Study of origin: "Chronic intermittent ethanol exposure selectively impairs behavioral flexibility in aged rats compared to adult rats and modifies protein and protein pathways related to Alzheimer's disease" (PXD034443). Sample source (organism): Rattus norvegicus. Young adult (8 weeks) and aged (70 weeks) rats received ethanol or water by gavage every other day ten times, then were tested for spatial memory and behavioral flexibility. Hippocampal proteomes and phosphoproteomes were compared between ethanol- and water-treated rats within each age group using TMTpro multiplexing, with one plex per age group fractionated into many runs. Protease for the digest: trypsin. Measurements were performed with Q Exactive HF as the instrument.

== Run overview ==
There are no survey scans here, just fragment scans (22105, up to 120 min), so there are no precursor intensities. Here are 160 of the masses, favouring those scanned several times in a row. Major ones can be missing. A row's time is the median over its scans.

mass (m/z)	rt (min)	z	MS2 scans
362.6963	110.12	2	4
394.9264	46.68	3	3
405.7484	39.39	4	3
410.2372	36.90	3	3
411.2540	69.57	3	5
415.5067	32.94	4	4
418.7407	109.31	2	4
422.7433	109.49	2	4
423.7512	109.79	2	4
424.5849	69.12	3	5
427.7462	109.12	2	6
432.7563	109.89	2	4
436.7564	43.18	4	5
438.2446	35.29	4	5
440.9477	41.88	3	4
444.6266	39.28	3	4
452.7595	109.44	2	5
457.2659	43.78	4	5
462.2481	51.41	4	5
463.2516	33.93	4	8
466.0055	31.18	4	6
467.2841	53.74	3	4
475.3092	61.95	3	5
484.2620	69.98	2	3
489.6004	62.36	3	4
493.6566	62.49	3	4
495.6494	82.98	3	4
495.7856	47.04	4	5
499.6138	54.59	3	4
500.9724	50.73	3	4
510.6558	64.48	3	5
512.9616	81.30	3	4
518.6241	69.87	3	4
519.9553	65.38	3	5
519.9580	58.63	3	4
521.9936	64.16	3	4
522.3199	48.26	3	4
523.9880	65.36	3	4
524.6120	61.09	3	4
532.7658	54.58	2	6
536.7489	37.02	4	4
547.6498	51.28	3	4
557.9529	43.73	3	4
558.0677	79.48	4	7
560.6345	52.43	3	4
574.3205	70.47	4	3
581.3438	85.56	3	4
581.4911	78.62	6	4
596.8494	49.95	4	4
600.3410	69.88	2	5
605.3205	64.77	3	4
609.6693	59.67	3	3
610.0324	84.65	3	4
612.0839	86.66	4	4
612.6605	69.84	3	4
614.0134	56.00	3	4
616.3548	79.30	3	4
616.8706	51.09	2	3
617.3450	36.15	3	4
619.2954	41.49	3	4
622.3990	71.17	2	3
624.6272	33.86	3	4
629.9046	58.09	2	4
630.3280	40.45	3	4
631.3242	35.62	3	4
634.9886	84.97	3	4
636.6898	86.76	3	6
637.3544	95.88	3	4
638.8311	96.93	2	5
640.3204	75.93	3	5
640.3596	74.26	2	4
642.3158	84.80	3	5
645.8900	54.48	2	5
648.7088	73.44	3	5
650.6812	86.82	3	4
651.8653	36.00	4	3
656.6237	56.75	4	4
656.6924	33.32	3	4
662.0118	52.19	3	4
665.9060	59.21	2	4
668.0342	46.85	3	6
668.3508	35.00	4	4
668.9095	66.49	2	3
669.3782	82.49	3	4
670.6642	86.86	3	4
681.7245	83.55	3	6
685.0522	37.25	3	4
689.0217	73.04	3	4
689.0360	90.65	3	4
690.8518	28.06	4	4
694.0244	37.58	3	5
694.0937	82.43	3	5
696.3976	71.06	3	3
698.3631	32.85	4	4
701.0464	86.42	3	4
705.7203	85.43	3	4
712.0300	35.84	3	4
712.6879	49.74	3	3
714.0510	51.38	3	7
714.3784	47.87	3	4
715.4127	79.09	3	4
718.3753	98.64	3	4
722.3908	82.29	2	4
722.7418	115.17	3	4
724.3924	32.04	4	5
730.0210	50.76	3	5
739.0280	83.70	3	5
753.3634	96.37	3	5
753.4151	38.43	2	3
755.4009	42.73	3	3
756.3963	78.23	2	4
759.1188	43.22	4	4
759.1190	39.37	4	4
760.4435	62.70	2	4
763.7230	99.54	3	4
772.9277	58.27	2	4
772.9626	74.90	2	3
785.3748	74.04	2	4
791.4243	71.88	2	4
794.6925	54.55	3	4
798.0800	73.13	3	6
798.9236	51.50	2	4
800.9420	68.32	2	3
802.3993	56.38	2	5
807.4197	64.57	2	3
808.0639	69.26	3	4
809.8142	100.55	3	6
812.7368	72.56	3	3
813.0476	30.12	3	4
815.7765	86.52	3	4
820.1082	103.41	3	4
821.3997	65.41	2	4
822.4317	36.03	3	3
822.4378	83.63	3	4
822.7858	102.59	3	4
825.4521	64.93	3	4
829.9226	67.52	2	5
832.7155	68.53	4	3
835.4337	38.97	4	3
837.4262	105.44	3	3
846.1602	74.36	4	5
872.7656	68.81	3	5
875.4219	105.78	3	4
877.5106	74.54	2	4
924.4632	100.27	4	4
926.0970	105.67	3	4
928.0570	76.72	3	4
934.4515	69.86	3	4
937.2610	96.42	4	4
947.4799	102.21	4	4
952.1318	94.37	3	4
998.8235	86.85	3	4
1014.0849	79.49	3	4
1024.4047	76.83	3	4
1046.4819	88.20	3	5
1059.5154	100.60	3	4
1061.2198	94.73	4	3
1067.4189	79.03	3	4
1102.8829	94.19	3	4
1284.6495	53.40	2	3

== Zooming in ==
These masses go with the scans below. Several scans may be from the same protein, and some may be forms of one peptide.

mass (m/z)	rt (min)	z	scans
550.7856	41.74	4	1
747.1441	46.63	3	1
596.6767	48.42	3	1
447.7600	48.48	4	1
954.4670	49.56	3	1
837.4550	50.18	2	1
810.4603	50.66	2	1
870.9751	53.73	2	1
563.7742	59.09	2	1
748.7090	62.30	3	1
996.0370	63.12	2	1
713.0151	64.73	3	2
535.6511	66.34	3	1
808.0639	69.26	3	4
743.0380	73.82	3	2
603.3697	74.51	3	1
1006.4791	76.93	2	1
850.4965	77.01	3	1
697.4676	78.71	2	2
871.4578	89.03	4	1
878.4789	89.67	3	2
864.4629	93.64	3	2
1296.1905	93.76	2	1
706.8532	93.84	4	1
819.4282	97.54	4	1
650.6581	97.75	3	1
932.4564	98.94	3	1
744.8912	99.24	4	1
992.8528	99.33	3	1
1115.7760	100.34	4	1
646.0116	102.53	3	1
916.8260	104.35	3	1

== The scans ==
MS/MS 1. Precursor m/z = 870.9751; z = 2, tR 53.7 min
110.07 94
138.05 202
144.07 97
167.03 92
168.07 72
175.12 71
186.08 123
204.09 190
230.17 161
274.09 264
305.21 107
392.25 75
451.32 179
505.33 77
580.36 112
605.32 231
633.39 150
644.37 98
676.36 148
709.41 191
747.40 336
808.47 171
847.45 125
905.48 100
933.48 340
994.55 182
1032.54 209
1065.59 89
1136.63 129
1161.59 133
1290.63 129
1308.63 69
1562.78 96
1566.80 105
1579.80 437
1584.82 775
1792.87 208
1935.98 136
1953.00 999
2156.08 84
Fragment annotation: 933.48 -> b6, 747.40 -> b5, 605.32 -> b3, 1032.54 -> b7, 709.41 -> y3, 994.55 -> y5, 451.32 -> y1, 808.47 -> y4, 676.36 -> b4, 1161.59 -> b8, 1290.63 -> b9, 1136.63 -> y7, 580.36 -> y2, 305.21 -> intact tag, 905.48 -> a6, 1065.59 -> y6
Proposed peptide: [+304.2071]-GQDAAWVEEK[+304.2071] (0.99)
Source protein: Janus kinase and microtubule interacting protein 1 (Jakmip1, A0A8L2Q2V8)

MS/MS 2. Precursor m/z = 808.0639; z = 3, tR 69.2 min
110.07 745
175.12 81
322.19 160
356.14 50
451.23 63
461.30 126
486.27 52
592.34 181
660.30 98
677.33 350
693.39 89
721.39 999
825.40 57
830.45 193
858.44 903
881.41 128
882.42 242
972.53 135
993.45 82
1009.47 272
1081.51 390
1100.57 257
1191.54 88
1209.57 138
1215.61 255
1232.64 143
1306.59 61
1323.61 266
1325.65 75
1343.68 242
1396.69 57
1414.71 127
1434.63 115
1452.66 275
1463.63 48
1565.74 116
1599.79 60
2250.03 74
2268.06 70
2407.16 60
Fragment annotation: 721.39 -> b4, 858.44 -> b5, 110.07 -> immonium H, 677.33 -> y5, 1009.47 -> y8, 1100.57 -> b7, 830.45 -> a5, 592.34 -> b3, 322.19 -> y2, 881.41 -> y7, 461.30 -> b2, 1434.63 -> y12-NH3, 660.30 -> y5-NH3, 693.39 -> a4, 1191.54 -> y10-NH3, 175.12 -> y1, 1325.65 -> b9-NH3, 451.23 -> y3, 1396.69 -> b10-NH3, 486.27 -> b6++, 356.14 -> internal-PEE
Proposed peptide: [+304.2071]-GVMEHLENQAQGFPEEFR (0.99)
Source protein: Spectrin beta chain (Sptb, A0A8I6AWM3)

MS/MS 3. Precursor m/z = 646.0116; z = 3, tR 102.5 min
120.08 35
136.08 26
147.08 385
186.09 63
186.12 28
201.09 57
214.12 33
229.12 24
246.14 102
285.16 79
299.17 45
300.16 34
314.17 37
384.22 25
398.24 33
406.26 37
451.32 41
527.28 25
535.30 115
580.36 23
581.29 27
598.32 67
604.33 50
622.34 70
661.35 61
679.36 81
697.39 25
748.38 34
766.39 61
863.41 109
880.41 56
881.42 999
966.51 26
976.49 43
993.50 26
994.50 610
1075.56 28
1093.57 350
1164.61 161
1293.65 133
Fragment annotation: 881.42 -> b6, 994.50 -> b7, 147.08 -> y1, 1093.57 -> b8, 1164.61 -> b9, 1293.65 -> b10, 535.30 -> b2, 863.41 -> b6-H2O, 246.14 -> y2, 679.36 -> b4, 285.16 -> internal-ANV, 622.34 -> b3, 186.09 -> internal-AN, 661.35 -> b4-H2O, 766.39 -> b5, 201.09 -> internal-AE, 604.33 -> b3-H2O, 299.17 -> internal-IAN, 976.49 -> b7-H2O, 314.17 -> internal-AEI, 406.26 -> b1, 300.16 -> internal-VAE, 748.38 -> b5-H2O, 214.12 -> internal-NV, 398.24 -> internal-IANV, 186.12 -> internal-NV-CO, 1075.56 -> b8-H2O, 966.51 -> a7, 384.22 -> internal-ANVV, 229.12 -> y2-NH3
Proposed peptide: [+304.2071]-TESGSDLVAEIANVVQ (0.99)
Source protein: Peptidylglycine alpha-amidating monooxygenase (Pam, P14925)

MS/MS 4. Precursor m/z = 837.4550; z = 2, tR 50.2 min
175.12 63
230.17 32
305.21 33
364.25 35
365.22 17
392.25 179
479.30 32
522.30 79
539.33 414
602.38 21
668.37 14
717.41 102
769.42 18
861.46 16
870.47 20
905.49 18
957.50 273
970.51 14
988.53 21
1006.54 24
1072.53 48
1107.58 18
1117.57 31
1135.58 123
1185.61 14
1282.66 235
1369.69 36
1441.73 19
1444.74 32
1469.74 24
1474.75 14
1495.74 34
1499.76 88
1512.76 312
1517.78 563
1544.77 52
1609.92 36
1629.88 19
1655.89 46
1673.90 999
Fragment annotation: 1673.90 -> precursor, 539.33 -> y5, 957.50 -> y9, 1282.66 -> y12, 392.25 -> b1, 1135.58 -> b8, 717.41 -> b4, 522.30 -> y5-NH3, 175.12 -> y1, 1072.53 -> y10, 364.25 -> a1, 305.21 -> intact tag, 1117.57 -> b8-H2O, 1006.54 -> b7, 602.38 -> b3, 988.53 -> b7-H2O, 870.47 -> y8, 769.42 -> y7, 905.49 -> b6, 1107.58 -> a8, 365.22 -> internal-PPAV, 1185.61 -> y11, 668.37 -> y6
Proposed peptide: [+304.2071]-SPLDSTTEPPAVR (0.99)
Source protein: SEC24 homolog C, COPII coat complex component (Sec24c, A0A0G2K626)

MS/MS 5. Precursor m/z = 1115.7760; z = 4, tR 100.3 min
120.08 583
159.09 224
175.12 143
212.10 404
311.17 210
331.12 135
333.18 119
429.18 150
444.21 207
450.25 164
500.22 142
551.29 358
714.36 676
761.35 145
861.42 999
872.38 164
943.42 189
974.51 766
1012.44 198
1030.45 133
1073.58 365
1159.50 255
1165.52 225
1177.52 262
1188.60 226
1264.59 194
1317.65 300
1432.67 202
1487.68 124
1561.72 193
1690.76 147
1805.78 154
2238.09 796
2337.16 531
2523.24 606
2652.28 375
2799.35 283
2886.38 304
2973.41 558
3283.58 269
Fragment annotation: 861.42 -> y6, 2238.09 -> y15, 974.51 -> y7, 714.36 -> y5, 2523.24 -> y17, 120.08 -> immonium F, 2973.41 -> y21, 2337.16 -> y16, 212.10 -> internal-PN, 2652.28 -> y18, 1073.58 -> y8, 551.29 -> y4, 2886.38 -> y20, 1317.65 -> y10, 2799.35 -> y19, 3283.58 -> y24, 1177.52 -> b11, 1159.50 -> b11-H2O, 1188.60 -> y9, 159.09 -> immonium W, 311.17 -> internal-PNV, 444.21 -> b4, 1432.67 -> y11, 1012.44 -> b10-H2O, 1561.72 -> y12, 943.42 -> b9, 450.25 -> y3, 872.38 -> b8, 1805.78 -> y14, 429.18 -> internal-PAME, 1690.76 -> y13, 175.12 -> y1, 500.22 -> internal-PAMEA, 331.12 -> internal-SDQ, 1030.45 -> b10, 1487.68 -> b14
Proposed peptide: LSDQPAMEASFPNVSSFEWVK[+304.2071]DEEDEDVLFYTFQR (0.99)
Source protein: Prolyl endopeptidase-like (Prepl, Q5HZA6)

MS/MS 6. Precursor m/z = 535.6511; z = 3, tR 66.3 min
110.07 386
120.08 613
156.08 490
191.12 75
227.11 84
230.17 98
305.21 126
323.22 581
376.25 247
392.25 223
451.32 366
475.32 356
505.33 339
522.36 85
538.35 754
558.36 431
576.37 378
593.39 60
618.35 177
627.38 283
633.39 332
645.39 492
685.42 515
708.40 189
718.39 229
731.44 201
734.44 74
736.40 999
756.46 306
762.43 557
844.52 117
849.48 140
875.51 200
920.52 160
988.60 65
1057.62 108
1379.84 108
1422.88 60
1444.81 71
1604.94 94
Fragment annotation: 736.40 -> b4, 538.35 -> y2, 120.08 -> immonium F, 685.42 -> y3, 558.36 -> b3-H2O, 576.37 -> b3, 451.32 -> y1, 475.32 -> b2, 756.46 -> y4, 376.25 -> b1, 718.39 -> b4-H2O, 708.40 -> a4, 920.52 -> b6, 849.48 -> b5, 305.21 -> intact tag, 1604.94 -> precursor
Proposed peptide: [+304.2071]-AVTC[+57.0215]IAFSK[+304.2071] (0.98)
Source protein: Echinoderm microtubule-associated protein-like 1 (Eml1, Q4V8C3)

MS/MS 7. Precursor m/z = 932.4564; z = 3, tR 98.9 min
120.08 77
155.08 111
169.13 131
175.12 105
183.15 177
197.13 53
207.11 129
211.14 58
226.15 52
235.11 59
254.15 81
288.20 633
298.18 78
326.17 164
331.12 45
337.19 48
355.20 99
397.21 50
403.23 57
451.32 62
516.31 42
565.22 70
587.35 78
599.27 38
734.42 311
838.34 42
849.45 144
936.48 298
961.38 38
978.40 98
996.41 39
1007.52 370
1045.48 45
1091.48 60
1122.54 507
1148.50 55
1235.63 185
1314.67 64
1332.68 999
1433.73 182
Fragment annotation: 1332.68 -> y12, 288.20 -> y2, 1122.54 -> y10, 1007.52 -> y9, 734.42 -> y6, 936.48 -> y8, 1235.63 -> y11, 1433.73 -> y13, 183.15 -> internal-PL-CO, 326.17 -> internal-PLD, 849.45 -> y7, 169.13 -> internal-PV-CO, 207.11 -> a2, 155.08 -> internal-GP, 175.12 -> y1, 355.20 -> internal-GPVT, 978.40 -> b9-H2O, 254.15 -> internal-GPV, 298.18 -> internal-PVT, 587.35 -> y5, 120.08 -> immonium F, 565.22 -> b5, 1314.67 -> y12-H2O, 1091.48 -> b10-H2O, 235.11 -> b2, 211.14 -> internal-PL, 403.23 -> y3, 1148.50 -> b11-H2O, 197.13 -> internal-PV, 397.21 -> internal-PLDA, 331.12 -> internal-SNE, 838.34 -> b7, 516.31 -> y4, 996.41 -> b9, 599.27 -> internal-PLDASD
Proposed peptide: SFSNEC[+57.0215]LGTIGPVTPLDASDFALDIR (0.99)
Source protein: Peptidylglycine alpha-amidating monooxygenase (Pam, P14925)

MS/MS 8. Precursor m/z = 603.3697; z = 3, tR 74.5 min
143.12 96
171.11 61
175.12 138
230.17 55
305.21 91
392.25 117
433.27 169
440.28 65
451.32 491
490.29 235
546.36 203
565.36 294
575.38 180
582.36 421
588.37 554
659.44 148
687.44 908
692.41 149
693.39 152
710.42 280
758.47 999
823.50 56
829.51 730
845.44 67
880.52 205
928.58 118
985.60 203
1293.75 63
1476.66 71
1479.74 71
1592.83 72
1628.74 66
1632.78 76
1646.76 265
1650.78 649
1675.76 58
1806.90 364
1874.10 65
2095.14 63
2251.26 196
Fragment annotation: 758.47 -> b5, 687.44 -> b4, 829.51 -> b6, 588.37 -> b3, 451.32 -> y1, 582.36 -> y2, 710.42 -> y3, 880.52 -> y5, 985.60 -> b8, 693.39 -> y3-NH3, 692.41 -> y3-H2O, 659.44 -> a4, 928.58 -> b7, 392.25 -> b1, 143.12 -> internal-VA-CO, 305.21 -> intact tag, 171.11 -> internal-VA, 823.50 -> y4
Proposed peptide: [+304.2071]-SPVVAAVGIQMK[+304.2071] (0.99)
Source protein: Voltage-dependent calcium channel subunit alpha-2/delta-3 (Cacna2d3, Q8CFG5)

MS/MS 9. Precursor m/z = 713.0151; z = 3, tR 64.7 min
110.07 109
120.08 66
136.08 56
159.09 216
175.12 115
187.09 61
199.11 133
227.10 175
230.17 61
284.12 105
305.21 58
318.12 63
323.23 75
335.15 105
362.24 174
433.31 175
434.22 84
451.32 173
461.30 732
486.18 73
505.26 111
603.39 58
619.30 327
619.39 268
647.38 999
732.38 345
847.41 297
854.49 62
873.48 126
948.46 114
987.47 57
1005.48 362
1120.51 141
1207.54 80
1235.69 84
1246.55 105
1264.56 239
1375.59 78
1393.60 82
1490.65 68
Fragment annotation: 647.38 -> b3, 461.30 -> b2, 1005.48 -> y9, 732.38 -> y6, 619.30 -> y5, 847.41 -> y7, 619.39 -> a3, 1264.56 -> y12, 159.09 -> immonium W, 227.10 -> internal-PE, 433.31 -> a2, 362.24 -> b1, 1120.51 -> y10, 199.11 -> internal-PE-CO, 873.48 -> b5, 175.12 -> y1, 948.46 -> y8, 505.26 -> y4, 1246.55 -> y12-H2O, 284.12 -> internal-PEG, 335.15 -> y2, 434.22 -> y3, 1393.60 -> y13, 1207.54 -> y11, 1375.59 -> y13-H2O, 486.18 -> internal-PEGSD, 1490.65 -> y14, 318.12 -> y2-NH3, 305.21 -> intact tag, 987.47 -> y9-H2O
Proposed peptide: [+304.2071]-GVWPEGSDGTDINAVC[+57.0215]R (0.99)
Source protein: Echinoderm microtubule-associated protein-like 1 (Eml1, Q4V8C3)

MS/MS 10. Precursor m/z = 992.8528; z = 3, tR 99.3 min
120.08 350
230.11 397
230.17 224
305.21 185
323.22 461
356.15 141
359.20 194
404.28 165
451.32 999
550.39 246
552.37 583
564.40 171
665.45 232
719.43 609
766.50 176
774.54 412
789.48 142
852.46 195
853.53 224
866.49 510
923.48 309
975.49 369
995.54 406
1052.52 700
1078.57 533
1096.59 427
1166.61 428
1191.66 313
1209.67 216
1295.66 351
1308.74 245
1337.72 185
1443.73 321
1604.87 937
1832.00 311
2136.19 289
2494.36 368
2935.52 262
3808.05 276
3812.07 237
Fragment annotation: 451.32 -> y1, 719.43 -> b4, 552.37 -> y2, 1078.57 -> b7-H2O, 866.49 -> b5, 1096.59 -> b7, 995.54 -> b6, 120.08 -> immonium F, 1191.66 -> b8-H2O, 1308.74 -> b9, 665.45 -> y3, 853.53 -> y5, 1209.67 -> b8, 1337.72 -> y9, 305.21 -> intact tag, 766.50 -> y4, 404.28 -> b1, 356.15 -> internal-PEE
Proposed peptide: [+304.2071]-VESVFETLVEDSPEEESTLTK[+304.2071] (0.99)
Source protein: Hypoxia up-regulated protein 1 (Hyou1, Q63617)

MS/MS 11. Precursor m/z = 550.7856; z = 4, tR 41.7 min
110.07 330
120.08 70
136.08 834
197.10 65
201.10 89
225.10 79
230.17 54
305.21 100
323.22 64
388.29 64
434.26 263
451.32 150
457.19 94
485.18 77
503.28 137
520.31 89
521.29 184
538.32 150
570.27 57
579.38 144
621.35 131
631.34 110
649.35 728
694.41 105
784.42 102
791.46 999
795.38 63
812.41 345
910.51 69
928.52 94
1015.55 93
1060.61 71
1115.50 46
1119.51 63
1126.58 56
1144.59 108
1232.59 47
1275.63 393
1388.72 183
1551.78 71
Fragment annotation: 791.46 -> y4, 136.08 -> immonium Y, 649.35 -> b3, 1275.63 -> y8, 812.41 -> b4, 110.07 -> immonium H, 434.26 -> b1, 521.29 -> b2, 1388.72 -> y9, 451.32 -> y1, 579.38 -> y2, 503.28 -> b2-H2O, 621.35 -> a3, 631.34 -> b3-H2O, 1144.59 -> y7, 694.41 -> y3, 784.42 -> a4, 305.21 -> intact tag, 928.52 -> y5, 1015.55 -> y6, 225.10 -> internal-SH, 485.18 -> internal-MESH, 1551.78 -> y10, 910.51 -> y5-H2O, 197.10 -> internal-SH-CO, 795.38 -> b4-NH3, 1126.58 -> y7-H2O
Proposed peptide: [+304.2071]-ESQYLMESHPDQK[+304.2071] (0.99)
Source protein: Spectrin beta chain (Sptb, A0A8I6AWM3)

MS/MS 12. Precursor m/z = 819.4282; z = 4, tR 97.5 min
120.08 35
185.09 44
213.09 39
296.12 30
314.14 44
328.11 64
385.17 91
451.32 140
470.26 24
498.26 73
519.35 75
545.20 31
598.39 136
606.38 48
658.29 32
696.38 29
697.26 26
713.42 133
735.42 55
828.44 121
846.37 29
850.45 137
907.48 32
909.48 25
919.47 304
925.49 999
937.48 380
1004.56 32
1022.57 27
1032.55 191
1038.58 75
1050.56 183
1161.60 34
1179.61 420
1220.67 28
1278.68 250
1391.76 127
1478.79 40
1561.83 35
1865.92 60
Fragment annotation: 925.49 -> y5, 1179.61 -> b8, 937.48 -> b6, 919.47 -> b6-H2O, 1278.68 -> b9, 1032.55 -> b7-H2O, 1050.56 -> b7, 451.32 -> y1, 850.45 -> b5, 598.39 -> y2, 713.42 -> y3, 1391.76 -> b10, 828.44 -> y4, 385.17 -> internal-PSEA, 519.35 -> b2, 1038.58 -> y6, 498.26 -> internal-PSEAL, 328.11 -> internal-PDD, 1865.92 -> y14-H2O, 735.42 -> b4, 606.38 -> b3, 314.14 -> internal-PSE, 185.09 -> internal-PS, 1478.79 -> b11, 213.09 -> internal-PD, 1561.83 -> b12-H2O, 120.08 -> immonium F, 1161.60 -> b8-H2O, 907.48 -> y5-H2O, 296.12 -> internal-PSE-H2O, 696.38 -> y3-NH3, 1022.57 -> a7, 909.48 -> a6
Proposed peptide: [+304.2071]-TISEDSIEVLSTC[+57.0215]PSEALIPDDFK[+304.2071] (0.99)
Source protein: SMCR8-C9orf72 complex subunit (Smcr8, D3ZJR6)

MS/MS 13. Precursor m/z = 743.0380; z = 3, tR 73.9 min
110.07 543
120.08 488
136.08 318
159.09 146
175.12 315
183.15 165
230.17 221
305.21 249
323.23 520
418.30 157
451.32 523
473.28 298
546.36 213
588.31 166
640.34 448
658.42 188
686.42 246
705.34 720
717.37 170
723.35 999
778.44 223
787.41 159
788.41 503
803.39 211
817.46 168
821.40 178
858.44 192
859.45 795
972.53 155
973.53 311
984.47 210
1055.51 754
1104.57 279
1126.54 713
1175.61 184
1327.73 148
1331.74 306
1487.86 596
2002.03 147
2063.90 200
Fragment annotation: 723.35 -> b4, 705.34 -> b4-H2O, 136.08 -> immonium Y, 175.12 -> y1, 473.28 -> y4, 305.21 -> intact tag, 858.44 -> y8, 588.31 -> y5, 787.41 -> y7
Proposed peptide: [+304.2071]-DESSPYAAMLAAQDVAQR (0.90)
Source protein: Small ribosomal subunit protein uS11 (Rps14, P13471)

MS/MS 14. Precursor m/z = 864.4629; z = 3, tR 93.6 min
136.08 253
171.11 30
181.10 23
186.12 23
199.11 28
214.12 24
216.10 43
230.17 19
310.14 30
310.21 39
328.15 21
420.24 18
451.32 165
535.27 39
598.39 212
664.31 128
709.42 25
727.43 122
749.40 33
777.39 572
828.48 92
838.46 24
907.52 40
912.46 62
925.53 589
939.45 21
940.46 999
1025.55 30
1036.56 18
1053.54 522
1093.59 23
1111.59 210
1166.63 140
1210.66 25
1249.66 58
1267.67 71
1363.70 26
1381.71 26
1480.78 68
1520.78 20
Fragment annotation: 940.46 -> b5, 925.53 -> y5, 777.39 -> b4, 1053.54 -> b6, 136.08 -> immonium Y, 598.39 -> y2, 1111.59 -> y7, 451.32 -> y1, 1166.63 -> b7, 664.31 -> b3, 727.43 -> y3, 828.48 -> y4, 1267.67 -> b8, 1480.78 -> b10, 912.46 -> a5, 1249.66 -> b8-H2O, 216.10 -> internal-TN, 907.52 -> y5-H2O, 535.27 -> b2, 749.40 -> a4, 310.14 -> internal-EPT-H2O, 171.11 -> internal-PT-CO, 1025.55 -> a6, 199.11 -> internal-PT, 1381.71 -> b9, 1363.70 -> b9-H2O, 1210.66 -> y8, 709.42 -> y3-H2O, 214.12 -> internal-NV, 181.10 -> internal-PT-H2O, 186.12 -> internal-NV-CO, 1093.59 -> y7-H2O, 328.15 -> internal-EPT, 1520.78 -> b11-NH3, 1036.56 -> y6-H2O, 420.24 -> b1
Proposed peptide: [+304.2071]-DDELYILTNVGEPTEFK[+304.2071] (0.99)
Source protein: Prolyl endopeptidase-like (Prepl, Q5HZA6)

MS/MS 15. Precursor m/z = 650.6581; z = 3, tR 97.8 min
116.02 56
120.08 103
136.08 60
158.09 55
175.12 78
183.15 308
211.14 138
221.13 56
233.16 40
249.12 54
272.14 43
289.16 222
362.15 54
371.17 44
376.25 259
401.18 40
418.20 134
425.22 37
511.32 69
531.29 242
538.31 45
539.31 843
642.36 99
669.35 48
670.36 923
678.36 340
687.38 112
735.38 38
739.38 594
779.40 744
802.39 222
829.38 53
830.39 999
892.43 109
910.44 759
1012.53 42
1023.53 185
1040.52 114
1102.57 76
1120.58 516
Fragment annotation: 830.39 -> b4, 670.36 -> b3, 539.31 -> b2, 910.44 -> y8, 779.40 -> y7, 1120.58 -> y10, 678.36 -> y6, 183.15 -> internal-PL-CO, 376.25 -> b1, 531.29 -> y5, 289.16 -> y3, 802.39 -> a4, 1023.53 -> y9, 211.14 -> internal-PL, 418.20 -> y4, 1040.52 -> b6, 892.43 -> y8-H2O, 120.08 -> immonium F, 642.36 -> a3, 175.12 -> y1, 1102.57 -> y10-H2O, 511.32 -> a2, 136.08 -> immonium Y, 221.13 -> internal-TF-CO, 158.09 -> y1-NH3, 249.12 -> internal-TF, 371.17 -> internal-C[+57.0215]PL, 272.14 -> y3-NH3, 1012.53 -> a6, 401.18 -> y4-NH3
Proposed peptide: [+304.2071]-AYMC[+57.0215]PLMTFIEGGR (0.99)
Source protein: SEC24 homolog C, COPII coat complex component (Sec24c, A0A0G2K626)

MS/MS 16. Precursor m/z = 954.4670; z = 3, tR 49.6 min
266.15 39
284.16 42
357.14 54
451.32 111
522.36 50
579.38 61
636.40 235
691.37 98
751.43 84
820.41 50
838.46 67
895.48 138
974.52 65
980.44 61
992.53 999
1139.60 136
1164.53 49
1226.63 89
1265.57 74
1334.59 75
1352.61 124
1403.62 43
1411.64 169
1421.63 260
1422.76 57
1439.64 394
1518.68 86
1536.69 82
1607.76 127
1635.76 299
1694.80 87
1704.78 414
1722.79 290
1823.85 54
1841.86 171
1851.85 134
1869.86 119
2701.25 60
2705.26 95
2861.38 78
Fragment annotation: 992.53 -> y8, 1704.78 -> b13-H2O, 1439.64 -> b10, 1635.76 -> b12, 1722.79 -> b13, 1421.63 -> b10-H2O, 636.40 -> y4, 1841.86 -> a14, 1411.64 -> a10, 895.48 -> y7, 1139.60 -> y9, 1851.85 -> b14-H2O, 1607.76 -> a12, 1352.61 -> b9, 1869.86 -> b14, 451.32 -> y1, 691.37 -> b3, 1226.63 -> y10, 1694.80 -> a13, 1518.68 -> b11-H2O, 751.43 -> y5, 1536.69 -> b11, 2861.38 -> precursor, 1334.59 -> b9-H2O, 1265.57 -> b8, 838.46 -> y6, 974.52 -> y8-H2O, 980.44 -> b5, 579.38 -> y3, 1422.76 -> y12, 357.14 -> internal-PGSD, 820.41 -> b4, 522.36 -> y2, 1164.53 -> b7, 284.16 -> internal-SPV, 266.15 -> internal-SPV-H2O
Proposed peptide: [+304.2071]-RDDEC[+57.0215]PSTSSPVSFPGSDGGAK[+304.2071] (0.99)
Source protein: Ubiquitin carboxyl-terminal hydrolase 4 (Usp4, B2GUZ1)

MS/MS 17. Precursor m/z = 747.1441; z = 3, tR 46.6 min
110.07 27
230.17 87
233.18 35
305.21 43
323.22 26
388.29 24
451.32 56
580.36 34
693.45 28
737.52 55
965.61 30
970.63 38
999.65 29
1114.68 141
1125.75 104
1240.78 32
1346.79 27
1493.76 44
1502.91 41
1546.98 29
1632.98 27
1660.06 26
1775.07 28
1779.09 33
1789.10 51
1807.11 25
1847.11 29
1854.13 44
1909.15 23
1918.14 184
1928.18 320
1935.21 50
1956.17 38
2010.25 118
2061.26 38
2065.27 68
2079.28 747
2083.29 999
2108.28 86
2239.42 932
Fragment annotation: 2239.42 -> precursor, 1114.68 -> b4, 1125.75 -> y4, 451.32 -> y1, 737.52 -> b1, 1789.10 -> b7, 305.21 -> intact tag, 1502.91 -> y7, 580.36 -> y2, 1240.78 -> y5, 999.65 -> b3, 1546.98 -> b5, 693.45 -> y3, 1660.06 -> b6
Proposed peptide: [+304.2071]-K[+304.2071]YVDK[+304.2071]LEK[+304.2071] (0.90)
Source protein: Ubiquitin carboxyl-terminal hydrolase (Usp5, A6ILL7)

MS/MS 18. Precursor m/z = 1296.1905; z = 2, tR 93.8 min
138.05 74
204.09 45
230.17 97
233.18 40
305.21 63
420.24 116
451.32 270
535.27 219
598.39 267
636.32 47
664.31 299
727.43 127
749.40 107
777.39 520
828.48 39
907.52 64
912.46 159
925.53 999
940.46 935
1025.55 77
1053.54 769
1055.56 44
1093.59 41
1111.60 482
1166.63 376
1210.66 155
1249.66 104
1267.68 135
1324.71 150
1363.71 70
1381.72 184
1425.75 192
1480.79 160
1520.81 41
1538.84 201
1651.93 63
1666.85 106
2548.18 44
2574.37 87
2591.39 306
Same neutral mass as scan 14, at another charge and at about the same time. The peaks in common include scan 14's b10, y1, y2, y3, y4, y5, y7 and y8.
Fragment annotation: 925.53 -> y5, 940.46 -> b5, 1053.54 -> b6, 777.39 -> b4, 1111.60 -> y7, 1166.63 -> b7, 2591.39 -> precursor, 664.31 -> b3, 451.32 -> y1, 598.39 -> y2, 535.27 -> b2, 1538.84 -> y11, 1425.75 -> y10, 1381.72 -> b9, 1480.79 -> b10, 912.46 -> a5, 1210.66 -> y8, 1324.71 -> y9, 1267.68 -> b8, 727.43 -> y3, 420.24 -> b1, 749.40 -> a4, 1666.85 -> b12, 1249.66 -> b8-H2O, 1025.55 -> a6, 1363.71 -> b9-H2O, 907.52 -> y5-H2O, 305.21 -> intact tag, 1651.93 -> y12, 636.32 -> a3, 1093.59 -> y7-H2O, 1520.81 -> y11-H2O, 828.48 -> y4
Proposed peptide: [+304.2071]-DDELYILTNVGEPTEFK[+304.2071] (0.99)
Source protein: Prolyl endopeptidase-like (Prepl, Q5HZA6)

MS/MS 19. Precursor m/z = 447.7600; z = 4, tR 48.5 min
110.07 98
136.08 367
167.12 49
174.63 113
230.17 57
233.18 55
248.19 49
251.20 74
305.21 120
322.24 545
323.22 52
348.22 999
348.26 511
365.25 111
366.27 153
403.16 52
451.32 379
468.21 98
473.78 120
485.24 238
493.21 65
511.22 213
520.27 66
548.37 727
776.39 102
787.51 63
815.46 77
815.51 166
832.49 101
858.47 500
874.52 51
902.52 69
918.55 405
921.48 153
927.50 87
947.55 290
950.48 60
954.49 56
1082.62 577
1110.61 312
Fragment annotation: 548.37 -> y2, 451.32 -> y1, 136.08 -> immonium Y, 815.51 -> b5, 305.21 -> intact tag, 473.78 -> b6++, 787.51 -> a5
Proposed peptide: [+304.2071]-GRPVTMYMPK[+304.2071] (0.90)
Source protein: Echinoderm microtubule-associated protein-like 1 (Eml1, Q4V8C3)

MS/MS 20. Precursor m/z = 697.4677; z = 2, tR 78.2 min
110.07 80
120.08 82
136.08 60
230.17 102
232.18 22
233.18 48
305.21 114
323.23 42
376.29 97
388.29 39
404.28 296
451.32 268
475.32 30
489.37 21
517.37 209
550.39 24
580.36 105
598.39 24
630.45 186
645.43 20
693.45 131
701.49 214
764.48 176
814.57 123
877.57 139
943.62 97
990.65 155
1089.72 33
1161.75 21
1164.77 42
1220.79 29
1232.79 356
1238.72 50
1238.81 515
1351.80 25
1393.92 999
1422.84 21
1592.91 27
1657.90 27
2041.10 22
Fragment annotation: 1393.92 -> precursor, 404.28 -> b1, 451.32 -> y1, 701.49 -> b4, 517.37 -> b2, 630.45 -> b3, 764.48 -> y4, 990.65 -> y6, 877.57 -> y5, 693.45 -> y3, 814.57 -> b5, 305.21 -> intact tag, 580.36 -> y2, 943.62 -> b6, 376.29 -> a1, 489.37 -> a2
Proposed peptide: [+304.2071]-VILALEK[+304.2071] (0.99)
Source protein: Janus kinase and microtubule interacting protein 1 (Jakmip1, A0A8L2Q2V8)

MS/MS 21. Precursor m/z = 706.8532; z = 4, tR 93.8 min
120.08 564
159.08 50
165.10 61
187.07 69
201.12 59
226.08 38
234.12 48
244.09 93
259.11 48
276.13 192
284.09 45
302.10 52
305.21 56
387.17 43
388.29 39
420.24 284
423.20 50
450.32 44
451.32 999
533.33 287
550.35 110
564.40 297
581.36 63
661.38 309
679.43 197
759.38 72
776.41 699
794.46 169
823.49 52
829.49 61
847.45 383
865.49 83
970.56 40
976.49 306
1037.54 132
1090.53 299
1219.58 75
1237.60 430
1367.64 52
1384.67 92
Fragment annotation: 451.32 -> y1, 776.41 -> b4, 120.08 -> immonium F, 1237.60 -> b8, 847.45 -> b5, 661.38 -> b3, 976.49 -> b6, 1090.53 -> b7, 564.40 -> y2, 533.33 -> b2, 420.24 -> b1, 679.43 -> y3, 276.13 -> internal-FQ, 794.46 -> y4, 1037.54 -> y7, 244.09 -> internal-QD, 1384.67 -> b9, 865.49 -> y5, 1219.58 -> b8-H2O, 759.38 -> b4-NH3, 187.07 -> internal-DA, 305.21 -> intact tag, 1367.64 -> b9-NH3, 302.10 -> internal-DAD, 159.08 -> internal-DA-CO, 423.20 -> internal-FFQ
Proposed peptide: [+304.2071]-DLQDAENFFQFQGDADDLK[+304.2071] (0.99)
Source protein: Spectrin beta chain (Sptb, A0A8I6AWM3)

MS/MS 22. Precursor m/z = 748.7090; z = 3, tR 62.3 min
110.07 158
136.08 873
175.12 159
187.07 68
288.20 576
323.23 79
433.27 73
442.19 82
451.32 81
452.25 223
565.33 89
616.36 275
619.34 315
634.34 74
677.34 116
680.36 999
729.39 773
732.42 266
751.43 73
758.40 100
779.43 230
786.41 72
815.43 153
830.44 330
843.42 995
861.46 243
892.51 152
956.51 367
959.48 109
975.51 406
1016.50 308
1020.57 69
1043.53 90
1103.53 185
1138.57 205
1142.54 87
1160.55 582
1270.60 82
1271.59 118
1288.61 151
Fragment annotation: 680.36 -> b3, 843.42 -> b4, 136.08 -> immonium Y, 729.39 -> y6, 1160.55 -> y11, 288.20 -> y2, 956.51 -> b5, 830.44 -> y7, 1016.50 -> y9, 616.36 -> b3-CH4SO, 779.43 -> b4-CH4SO, 452.25 -> b1, 1103.53 -> y10, 175.12 -> y1, 815.43 -> a4, 892.51 -> b5-CH4SO, 1288.61 -> y12, 1271.59 -> y12-NH3, 959.48 -> y8, 565.33 -> b2, 1142.54 -> y11-H2O, 1270.60 -> y12-H2O, 442.19 -> internal-PQTD, 1020.57 -> b6-CH4SO, 187.07 -> internal-GE
Proposed peptide: [+304.2071]-M[+15.9949]LDYLQGSGETPQTDIR (0.99)
Source protein: Glucosidase II alpha subunit (Ganab, D3ZAN3)

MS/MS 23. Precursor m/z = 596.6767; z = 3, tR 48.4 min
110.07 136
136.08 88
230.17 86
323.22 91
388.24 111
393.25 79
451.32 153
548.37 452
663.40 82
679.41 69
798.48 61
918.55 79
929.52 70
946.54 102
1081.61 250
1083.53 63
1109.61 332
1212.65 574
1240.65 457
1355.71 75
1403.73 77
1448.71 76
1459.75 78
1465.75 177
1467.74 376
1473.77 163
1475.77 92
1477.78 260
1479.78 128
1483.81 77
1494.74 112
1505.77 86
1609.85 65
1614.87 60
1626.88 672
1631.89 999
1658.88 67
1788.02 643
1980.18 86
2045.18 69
Fragment annotation: 1788.02 -> precursor, 1212.65 -> a8, 1240.65 -> b8, 548.37 -> y2, 1109.61 -> b7, 1081.61 -> a7, 451.32 -> y1, 946.54 -> b6, 136.08 -> immonium Y, 918.55 -> a6, 929.52 -> b6-NH3, 679.41 -> y3, 798.48 -> b5-NH3
Proposed peptide: [+304.2071]-GRPVTMYMPK[+304.2071] (0.90)
Source protein: Echinoderm microtubule-associated protein-like 1 (Eml1, Q4V8C3)

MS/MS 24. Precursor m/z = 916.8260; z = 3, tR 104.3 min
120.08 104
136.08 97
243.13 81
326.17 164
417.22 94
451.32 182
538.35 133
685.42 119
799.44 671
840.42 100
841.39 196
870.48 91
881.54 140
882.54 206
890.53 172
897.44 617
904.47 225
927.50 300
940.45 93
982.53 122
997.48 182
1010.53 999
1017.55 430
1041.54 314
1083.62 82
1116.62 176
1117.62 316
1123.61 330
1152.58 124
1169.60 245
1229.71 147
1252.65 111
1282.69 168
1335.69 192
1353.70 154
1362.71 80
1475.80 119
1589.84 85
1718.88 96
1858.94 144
Fragment annotation: 1010.53 -> b6, 799.44 -> y7, 897.44 -> b5, 1123.61 -> b7, 1041.54 -> y10, 927.50 -> y9, 1169.60 -> y11, 1335.69 -> b9-H2O, 1282.69 -> y12, 1353.70 -> b9, 1152.58 -> y11-NH3, 982.53 -> a6, 1252.65 -> b8, 840.42 -> b4, 136.08 -> immonium Y, 417.22 -> y3, 870.48 -> y8, 243.13 -> internal-IE
Proposed peptide: [+304.2071]-WGYEGIIETLLQNGAPTAIQNR (0.99)
Source protein: Ankyrin repeat domain 27 (Ankrd27, A0A8I5ZNY3)

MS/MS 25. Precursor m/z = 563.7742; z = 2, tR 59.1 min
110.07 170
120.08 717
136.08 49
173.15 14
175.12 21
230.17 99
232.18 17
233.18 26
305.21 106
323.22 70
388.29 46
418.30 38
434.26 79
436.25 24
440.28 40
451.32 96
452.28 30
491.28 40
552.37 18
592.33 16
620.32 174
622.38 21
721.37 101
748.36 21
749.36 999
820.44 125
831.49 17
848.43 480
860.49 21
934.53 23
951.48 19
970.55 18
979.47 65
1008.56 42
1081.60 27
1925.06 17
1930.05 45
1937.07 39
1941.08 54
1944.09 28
Fragment annotation: none
Proposed peptide: none found

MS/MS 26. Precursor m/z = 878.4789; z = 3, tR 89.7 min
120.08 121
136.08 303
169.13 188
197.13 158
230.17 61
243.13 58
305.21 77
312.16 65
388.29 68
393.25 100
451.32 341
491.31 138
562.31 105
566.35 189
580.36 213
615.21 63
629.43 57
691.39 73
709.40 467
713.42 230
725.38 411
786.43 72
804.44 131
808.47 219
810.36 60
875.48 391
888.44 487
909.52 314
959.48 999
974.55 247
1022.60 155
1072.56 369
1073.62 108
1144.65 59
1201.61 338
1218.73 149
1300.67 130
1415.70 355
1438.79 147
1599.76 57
Fragment annotation: 959.48 -> b5, 888.44 -> b4, 709.40 -> y3, 725.38 -> b3, 1072.56 -> b6, 1415.70 -> b9, 451.32 -> y1, 1201.61 -> b7, 909.52 -> y5, 136.08 -> immonium Y, 808.47 -> y4, 580.36 -> y2, 169.13 -> internal-PV-CO, 197.13 -> internal-PV, 1022.60 -> y6, 1218.73 -> y8, 1300.67 -> b8, 562.31 -> b2, 305.21 -> intact tag, 691.39 -> y3-H2O, 312.16 -> internal-VDP, 243.13 -> internal-IE
Proposed peptide: [+304.2071]-EQYYAIEVDPVLTVEEK[+304.2071] (0.99)
Source protein: 5'-nucleotidase (Nt5c3a, A6K120)

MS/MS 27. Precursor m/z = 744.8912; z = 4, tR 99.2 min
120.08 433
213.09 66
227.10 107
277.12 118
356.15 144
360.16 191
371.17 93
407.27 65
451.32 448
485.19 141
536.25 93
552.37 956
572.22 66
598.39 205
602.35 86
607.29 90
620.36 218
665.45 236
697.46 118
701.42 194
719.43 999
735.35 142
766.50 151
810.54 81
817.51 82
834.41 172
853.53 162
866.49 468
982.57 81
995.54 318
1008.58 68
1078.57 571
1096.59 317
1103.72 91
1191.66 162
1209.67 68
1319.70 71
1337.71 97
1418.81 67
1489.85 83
The same neutral mass as scan 10, in a different charge state and at about the same time. The peaks in common include that scan's b7, b8, y1, y2, y3, y4, y5 and y9.
Fragment annotation: 719.43 -> b4, 552.37 -> y2, 1078.57 -> b7-H2O, 866.49 -> b5, 451.32 -> y1, 120.08 -> immonium F, 995.54 -> b6, 1096.59 -> b7, 665.45 -> y3, 620.36 -> b3, 701.42 -> b4-H2O, 853.53 -> y5, 1191.66 -> b8-H2O, 766.50 -> y4, 356.15 -> internal-PEE, 485.19 -> internal-PEEE, 277.12 -> internal-FE, 227.10 -> internal-PE, 1337.71 -> y9, 602.35 -> b3-H2O, 982.57 -> y6, 1319.70 -> y9-H2O, 1209.67 -> b8, 572.22 -> internal-PEEES
Proposed peptide: [+304.2071]-VESVFETLVEDSPEEESTLTK[+304.2071] (0.99)
Source protein: Hypoxia up-regulated protein 1 (Hyou1, Q63617)

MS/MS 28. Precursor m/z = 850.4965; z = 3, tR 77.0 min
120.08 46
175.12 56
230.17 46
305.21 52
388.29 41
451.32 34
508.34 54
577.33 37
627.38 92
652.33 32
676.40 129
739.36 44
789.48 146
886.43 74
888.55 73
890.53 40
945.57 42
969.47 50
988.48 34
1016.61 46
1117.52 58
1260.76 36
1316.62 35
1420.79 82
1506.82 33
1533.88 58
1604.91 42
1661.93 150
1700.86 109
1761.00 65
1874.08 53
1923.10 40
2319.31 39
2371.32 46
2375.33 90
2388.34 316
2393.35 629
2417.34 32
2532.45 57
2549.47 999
Fragment annotation: 2549.47 -> precursor, 1661.93 -> y12, 789.48 -> b6, 676.40 -> b5, 627.38 -> y5, 1420.79 -> y9, 888.55 -> b7, 1761.00 -> y13, 1533.88 -> y10, 175.12 -> y1, 1874.08 -> y14, 305.21 -> intact tag, 1016.61 -> b9, 1604.91 -> y11, 945.57 -> b8, 1923.10 -> b14, 577.33 -> b4, 1260.76 -> y8
Proposed peptide: [+304.2071]-SAGGVLVGALC[+57.0215]NSK[+304.2071]PELLR (0.99)
Source protein: Prolyl endopeptidase-like (Prepl, Q5HZA6)

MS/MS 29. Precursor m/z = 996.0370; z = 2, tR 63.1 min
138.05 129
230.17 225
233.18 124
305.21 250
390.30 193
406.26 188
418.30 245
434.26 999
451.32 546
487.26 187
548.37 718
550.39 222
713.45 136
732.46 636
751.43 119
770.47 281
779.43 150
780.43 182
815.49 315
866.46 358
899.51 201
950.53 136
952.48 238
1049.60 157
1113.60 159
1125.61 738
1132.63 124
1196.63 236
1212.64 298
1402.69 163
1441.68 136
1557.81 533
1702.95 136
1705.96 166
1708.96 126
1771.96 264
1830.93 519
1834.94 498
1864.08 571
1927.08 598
Fragment annotation: 434.26 -> b1, 1125.61 -> y7, 451.32 -> y1, 1557.81 -> y11, 866.46 -> b5, 1212.64 -> y8, 770.47 -> y4, 305.21 -> intact tag, 550.39 -> y2, 899.51 -> y5, 406.26 -> a1, 779.43 -> b4, 713.45 -> y3, 1441.68 -> b10, 751.43 -> a4
Proposed peptide: [+304.2071]-EPTFSPEEGYVK[+304.2071] (0.99)
Source protein: Echinoderm microtubule-associated protein-like 1 (Eml1, Q4V8C3)

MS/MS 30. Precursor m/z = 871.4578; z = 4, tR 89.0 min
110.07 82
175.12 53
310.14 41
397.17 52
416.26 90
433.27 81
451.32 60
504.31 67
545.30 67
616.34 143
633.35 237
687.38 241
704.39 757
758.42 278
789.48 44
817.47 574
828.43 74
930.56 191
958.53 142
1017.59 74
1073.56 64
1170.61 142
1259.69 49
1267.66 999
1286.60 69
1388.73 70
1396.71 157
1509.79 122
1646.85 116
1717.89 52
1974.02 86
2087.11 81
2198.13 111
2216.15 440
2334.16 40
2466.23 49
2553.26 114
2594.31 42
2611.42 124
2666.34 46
Fragment annotation: 1267.66 -> y13, 704.39 -> b4, 817.47 -> b5, 2216.15 -> b17, 758.42 -> y8, 687.38 -> y7, 633.35 -> b3, 930.56 -> b6, 1396.71 -> y14, 616.34 -> y6, 958.53 -> y10, 1170.61 -> y12, 1509.79 -> y15, 1646.85 -> y16, 2553.26 -> y24, 2198.13 -> b17-H2O, 416.26 -> y4, 1974.02 -> b15, 110.07 -> immonium H, 2087.11 -> b16, 433.27 -> b1, 1017.59 -> b7, 1388.73 -> b10, 504.31 -> b2, 545.30 -> y5, 1073.56 -> y11, 175.12 -> y1, 397.17 -> internal-PPDS, 1717.89 -> y17, 1259.69 -> b9, 2466.23 -> y23, 2666.34 -> y25, 789.48 -> a5, 2594.31 -> b21-H2O, 310.14 -> internal-PPD, 2334.16 -> y22-H2O
Proposed peptide: [+304.2071]-QAEAILSNQEYTLAHLEPPDSLAAAEAGIR (0.99)
Source protein: Spectrin beta chain (Sptb, A0A8I6AWM3)

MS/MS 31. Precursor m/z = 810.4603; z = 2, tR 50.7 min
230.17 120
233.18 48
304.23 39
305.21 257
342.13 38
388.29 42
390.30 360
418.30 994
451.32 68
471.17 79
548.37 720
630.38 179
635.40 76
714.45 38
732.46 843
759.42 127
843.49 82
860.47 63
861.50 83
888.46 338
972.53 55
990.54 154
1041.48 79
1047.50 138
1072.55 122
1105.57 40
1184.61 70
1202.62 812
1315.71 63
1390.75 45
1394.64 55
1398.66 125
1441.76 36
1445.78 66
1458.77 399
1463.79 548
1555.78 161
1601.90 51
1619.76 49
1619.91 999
Fragment annotation: 1619.91 -> precursor, 418.30 -> b1, 732.46 -> y4, 1202.62 -> y8, 548.37 -> y2, 390.30 -> a1, 888.46 -> b5, 305.21 -> intact tag, 630.38 -> b3, 990.54 -> y6, 759.42 -> b4, 1072.55 -> b7, 861.50 -> y5, 843.49 -> y5-H2O, 471.17 -> internal-PDEE, 635.40 -> y3, 1184.61 -> y8-H2O, 451.32 -> y1, 860.47 -> a5, 972.53 -> y6-H2O, 1105.57 -> y7, 714.45 -> y4-H2O, 342.13 -> internal-PDE
Proposed peptide: [+304.2071]-LPDEEPSPK[+304.2071] (0.99)
Source protein: Formin 2 (Fmn2, A0A8I6AUE2)

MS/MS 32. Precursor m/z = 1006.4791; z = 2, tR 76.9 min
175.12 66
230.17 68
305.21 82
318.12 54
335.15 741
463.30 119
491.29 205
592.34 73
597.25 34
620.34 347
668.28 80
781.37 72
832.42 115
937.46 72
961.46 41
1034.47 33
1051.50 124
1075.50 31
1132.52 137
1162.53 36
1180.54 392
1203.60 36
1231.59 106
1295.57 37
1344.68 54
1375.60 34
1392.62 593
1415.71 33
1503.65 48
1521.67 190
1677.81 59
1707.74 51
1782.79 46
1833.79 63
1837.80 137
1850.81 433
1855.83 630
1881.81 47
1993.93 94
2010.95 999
Fragment annotation: 335.15 -> y2, 1392.62 -> y12, 1180.54 -> y10, 620.34 -> b2, 491.29 -> b1, 1521.67 -> y13, 1132.52 -> b7, 1051.50 -> y9, 463.30 -> a1, 832.42 -> b4, 1231.59 -> b8, 305.21 -> intact tag, 668.28 -> y5, 592.34 -> a2, 937.46 -> y8, 781.37 -> y6, 175.12 -> y1, 1677.81 -> b12, 318.12 -> y2-NH3, 1344.68 -> b9, 1503.65 -> y13-H2O, 961.46 -> b5, 1295.57 -> y11, 1203.60 -> a8, 1162.53 -> y10-H2O, 597.25 -> y4, 1375.60 -> y12-NH3, 1034.47 -> y9-NH3, 1415.71 -> b10, 1075.50 -> b6
Proposed peptide: [+304.2071]-WEPDENGVIAFDC[+57.0215]R (0.99)
Source protein: Voltage-dependent calcium channel subunit alpha-2/delta-3 (Cacna2d3, Q8CFG5)

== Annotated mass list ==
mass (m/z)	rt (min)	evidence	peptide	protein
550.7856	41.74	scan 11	[+304.2071]-ESQYLMESHPDQK[+304.2071]	Sptb
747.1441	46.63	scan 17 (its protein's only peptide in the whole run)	[+304.2071]-K[+304.2071]YVDK[+304.2071]LEK[+304.2071]	Usp5 (rests on one peptide)
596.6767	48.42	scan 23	[+304.2071]-GRPVTMYMPK[+304.2071]	Eml1
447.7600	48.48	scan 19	[+304.2071]-GRPVTMYMPK[+304.2071]	Eml1
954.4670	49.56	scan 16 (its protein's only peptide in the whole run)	[+304.2071]-RDDEC[+57.0215]PSTSSPVSFPGSDGGAK[+304.2071]	Usp4 (rests on one peptide)
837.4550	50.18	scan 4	[+304.2071]-SPLDSTTEPPAVR	Sec24c
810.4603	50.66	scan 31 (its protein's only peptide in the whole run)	[+304.2071]-LPDEEPSPK[+304.2071]	Fmn2 (rests on one peptide)
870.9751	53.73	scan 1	[+304.2071]-GQDAAWVEEK[+304.2071]	Jakmip1
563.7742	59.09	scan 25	unknown	-
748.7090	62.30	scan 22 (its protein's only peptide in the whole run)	[+304.2071]-M[+15.9949]LDYLQGSGETPQTDIR	Ganab (rests on one peptide)
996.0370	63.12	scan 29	[+304.2071]-EPTFSPEEGYVK[+304.2071]	Eml1
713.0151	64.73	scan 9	[+304.2071]-GVWPEGSDGTDINAVC[+57.0215]R	Eml1
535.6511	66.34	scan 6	[+304.2071]-AVTC[+57.0215]IAFSK[+304.2071]	Eml1
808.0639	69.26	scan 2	[+304.2071]-GVMEHLENQAQGFPEEFR	Sptb
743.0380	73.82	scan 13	[+304.2071]-DESSPYAAMLAAQDVAQR	Rps14
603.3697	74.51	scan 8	[+304.2071]-SPVVAAVGIQMK[+304.2071]	Cacna2d3
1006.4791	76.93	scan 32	[+304.2071]-WEPDENGVIAFDC[+57.0215]R	Cacna2d3
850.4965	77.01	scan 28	[+304.2071]-SAGGVLVGALC[+57.0215]NSK[+304.2071]PELLR	Prepl
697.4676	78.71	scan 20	[+304.2071]-VILALEK[+304.2071]	Jakmip1
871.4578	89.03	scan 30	[+304.2071]-QAEAILSNQEYTLAHLEPPDSLAAAEAGIR	Sptb
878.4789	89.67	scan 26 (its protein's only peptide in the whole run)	[+304.2071]-EQYYAIEVDPVLTVEEK[+304.2071]	Nt5c3a (rests on one peptide)
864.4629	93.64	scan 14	[+304.2071]-DDELYILTNVGEPTEFK[+304.2071]	Prepl
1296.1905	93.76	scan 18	[+304.2071]-DDELYILTNVGEPTEFK[+304.2071]	Prepl
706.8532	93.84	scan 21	[+304.2071]-DLQDAENFFQFQGDADDLK[+304.2071]	Sptb
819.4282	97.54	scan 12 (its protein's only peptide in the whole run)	[+304.2071]-TISEDSIEVLSTC[+57.0215]PSEALIPDDFK[+304.2071]	Smcr8 (rests on one peptide)
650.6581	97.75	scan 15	[+304.2071]-AYMC[+57.0215]PLMTFIEGGR	Sec24c
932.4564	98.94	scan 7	SFSNEC[+57.0215]LGTIGPVTPLDASDFALDIR	Pam
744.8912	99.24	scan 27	[+304.2071]-VESVFETLVEDSPEEESTLTK[+304.2071]	Hyou1
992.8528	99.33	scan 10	[+304.2071]-VESVFETLVEDSPEEESTLTK[+304.2071]	Hyou1
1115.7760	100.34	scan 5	LSDQPAMEASFPNVSSFEWVK[+304.2071]DEEDEDVLFYTFQR	Prepl
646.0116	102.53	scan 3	[+304.2071]-TESGSDLVAEIANVVQ	Pam
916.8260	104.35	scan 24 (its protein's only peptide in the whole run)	[+304.2071]-WGYEGIIETLLQNGAPTAIQNR	Ankrd27 (rests on one peptide)

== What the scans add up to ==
- Scans 1 and 20: 2 peptides of Janus kinase and microtubule interacting protein 1 (Jakmip1, A0A8L2Q2V8). These scans cover residues 218-224 and 547-556 of its 835 residues.
- Scans 2, 11, 21 and 30: 4 peptides of Spectrin beta chain (Sptb, A0A8I6AWM3). These scans cover residues 738-756, 797-814, 1017-1029 and 1179-1208 of its 2329 residues.
- Scans 3 and 7: 2 peptides of Peptidylglycine alpha-amidating monooxygenase (Pam, P14925). These scans cover residues 42-67 and 420-435 of its 976 residues.
- Scans 4 and 15: 2 peptides of SEC24 homolog C, COPII coat complex component (Sec24c, A0A0G2K626). These scans cover residues 454-467 and 981-993 of its 1118 residues.
- Scans 5, 14, 18 and 28: 3 peptides of Prolyl endopeptidase-like (Prepl, Q5HZA6). These scans cover residues 188-222, 306-322 and 558-576 of its 726 residues.
- Scans 6, 9, 19, 23 and 29: 4 peptides of Echinoderm microtubule-associated protein-like 1 (Eml1, Q4V8C3). These scans cover residues 176-187, 192-201, 326-334 and 730-746 of its 814 residues.
- Scans 8 and 32: 2 peptides of Voltage-dependent calcium channel subunit alpha-2/delta-3 (Cacna2d3, Q8CFG5). These scans cover residues 229-242 and 806-817 of its 1085 residues.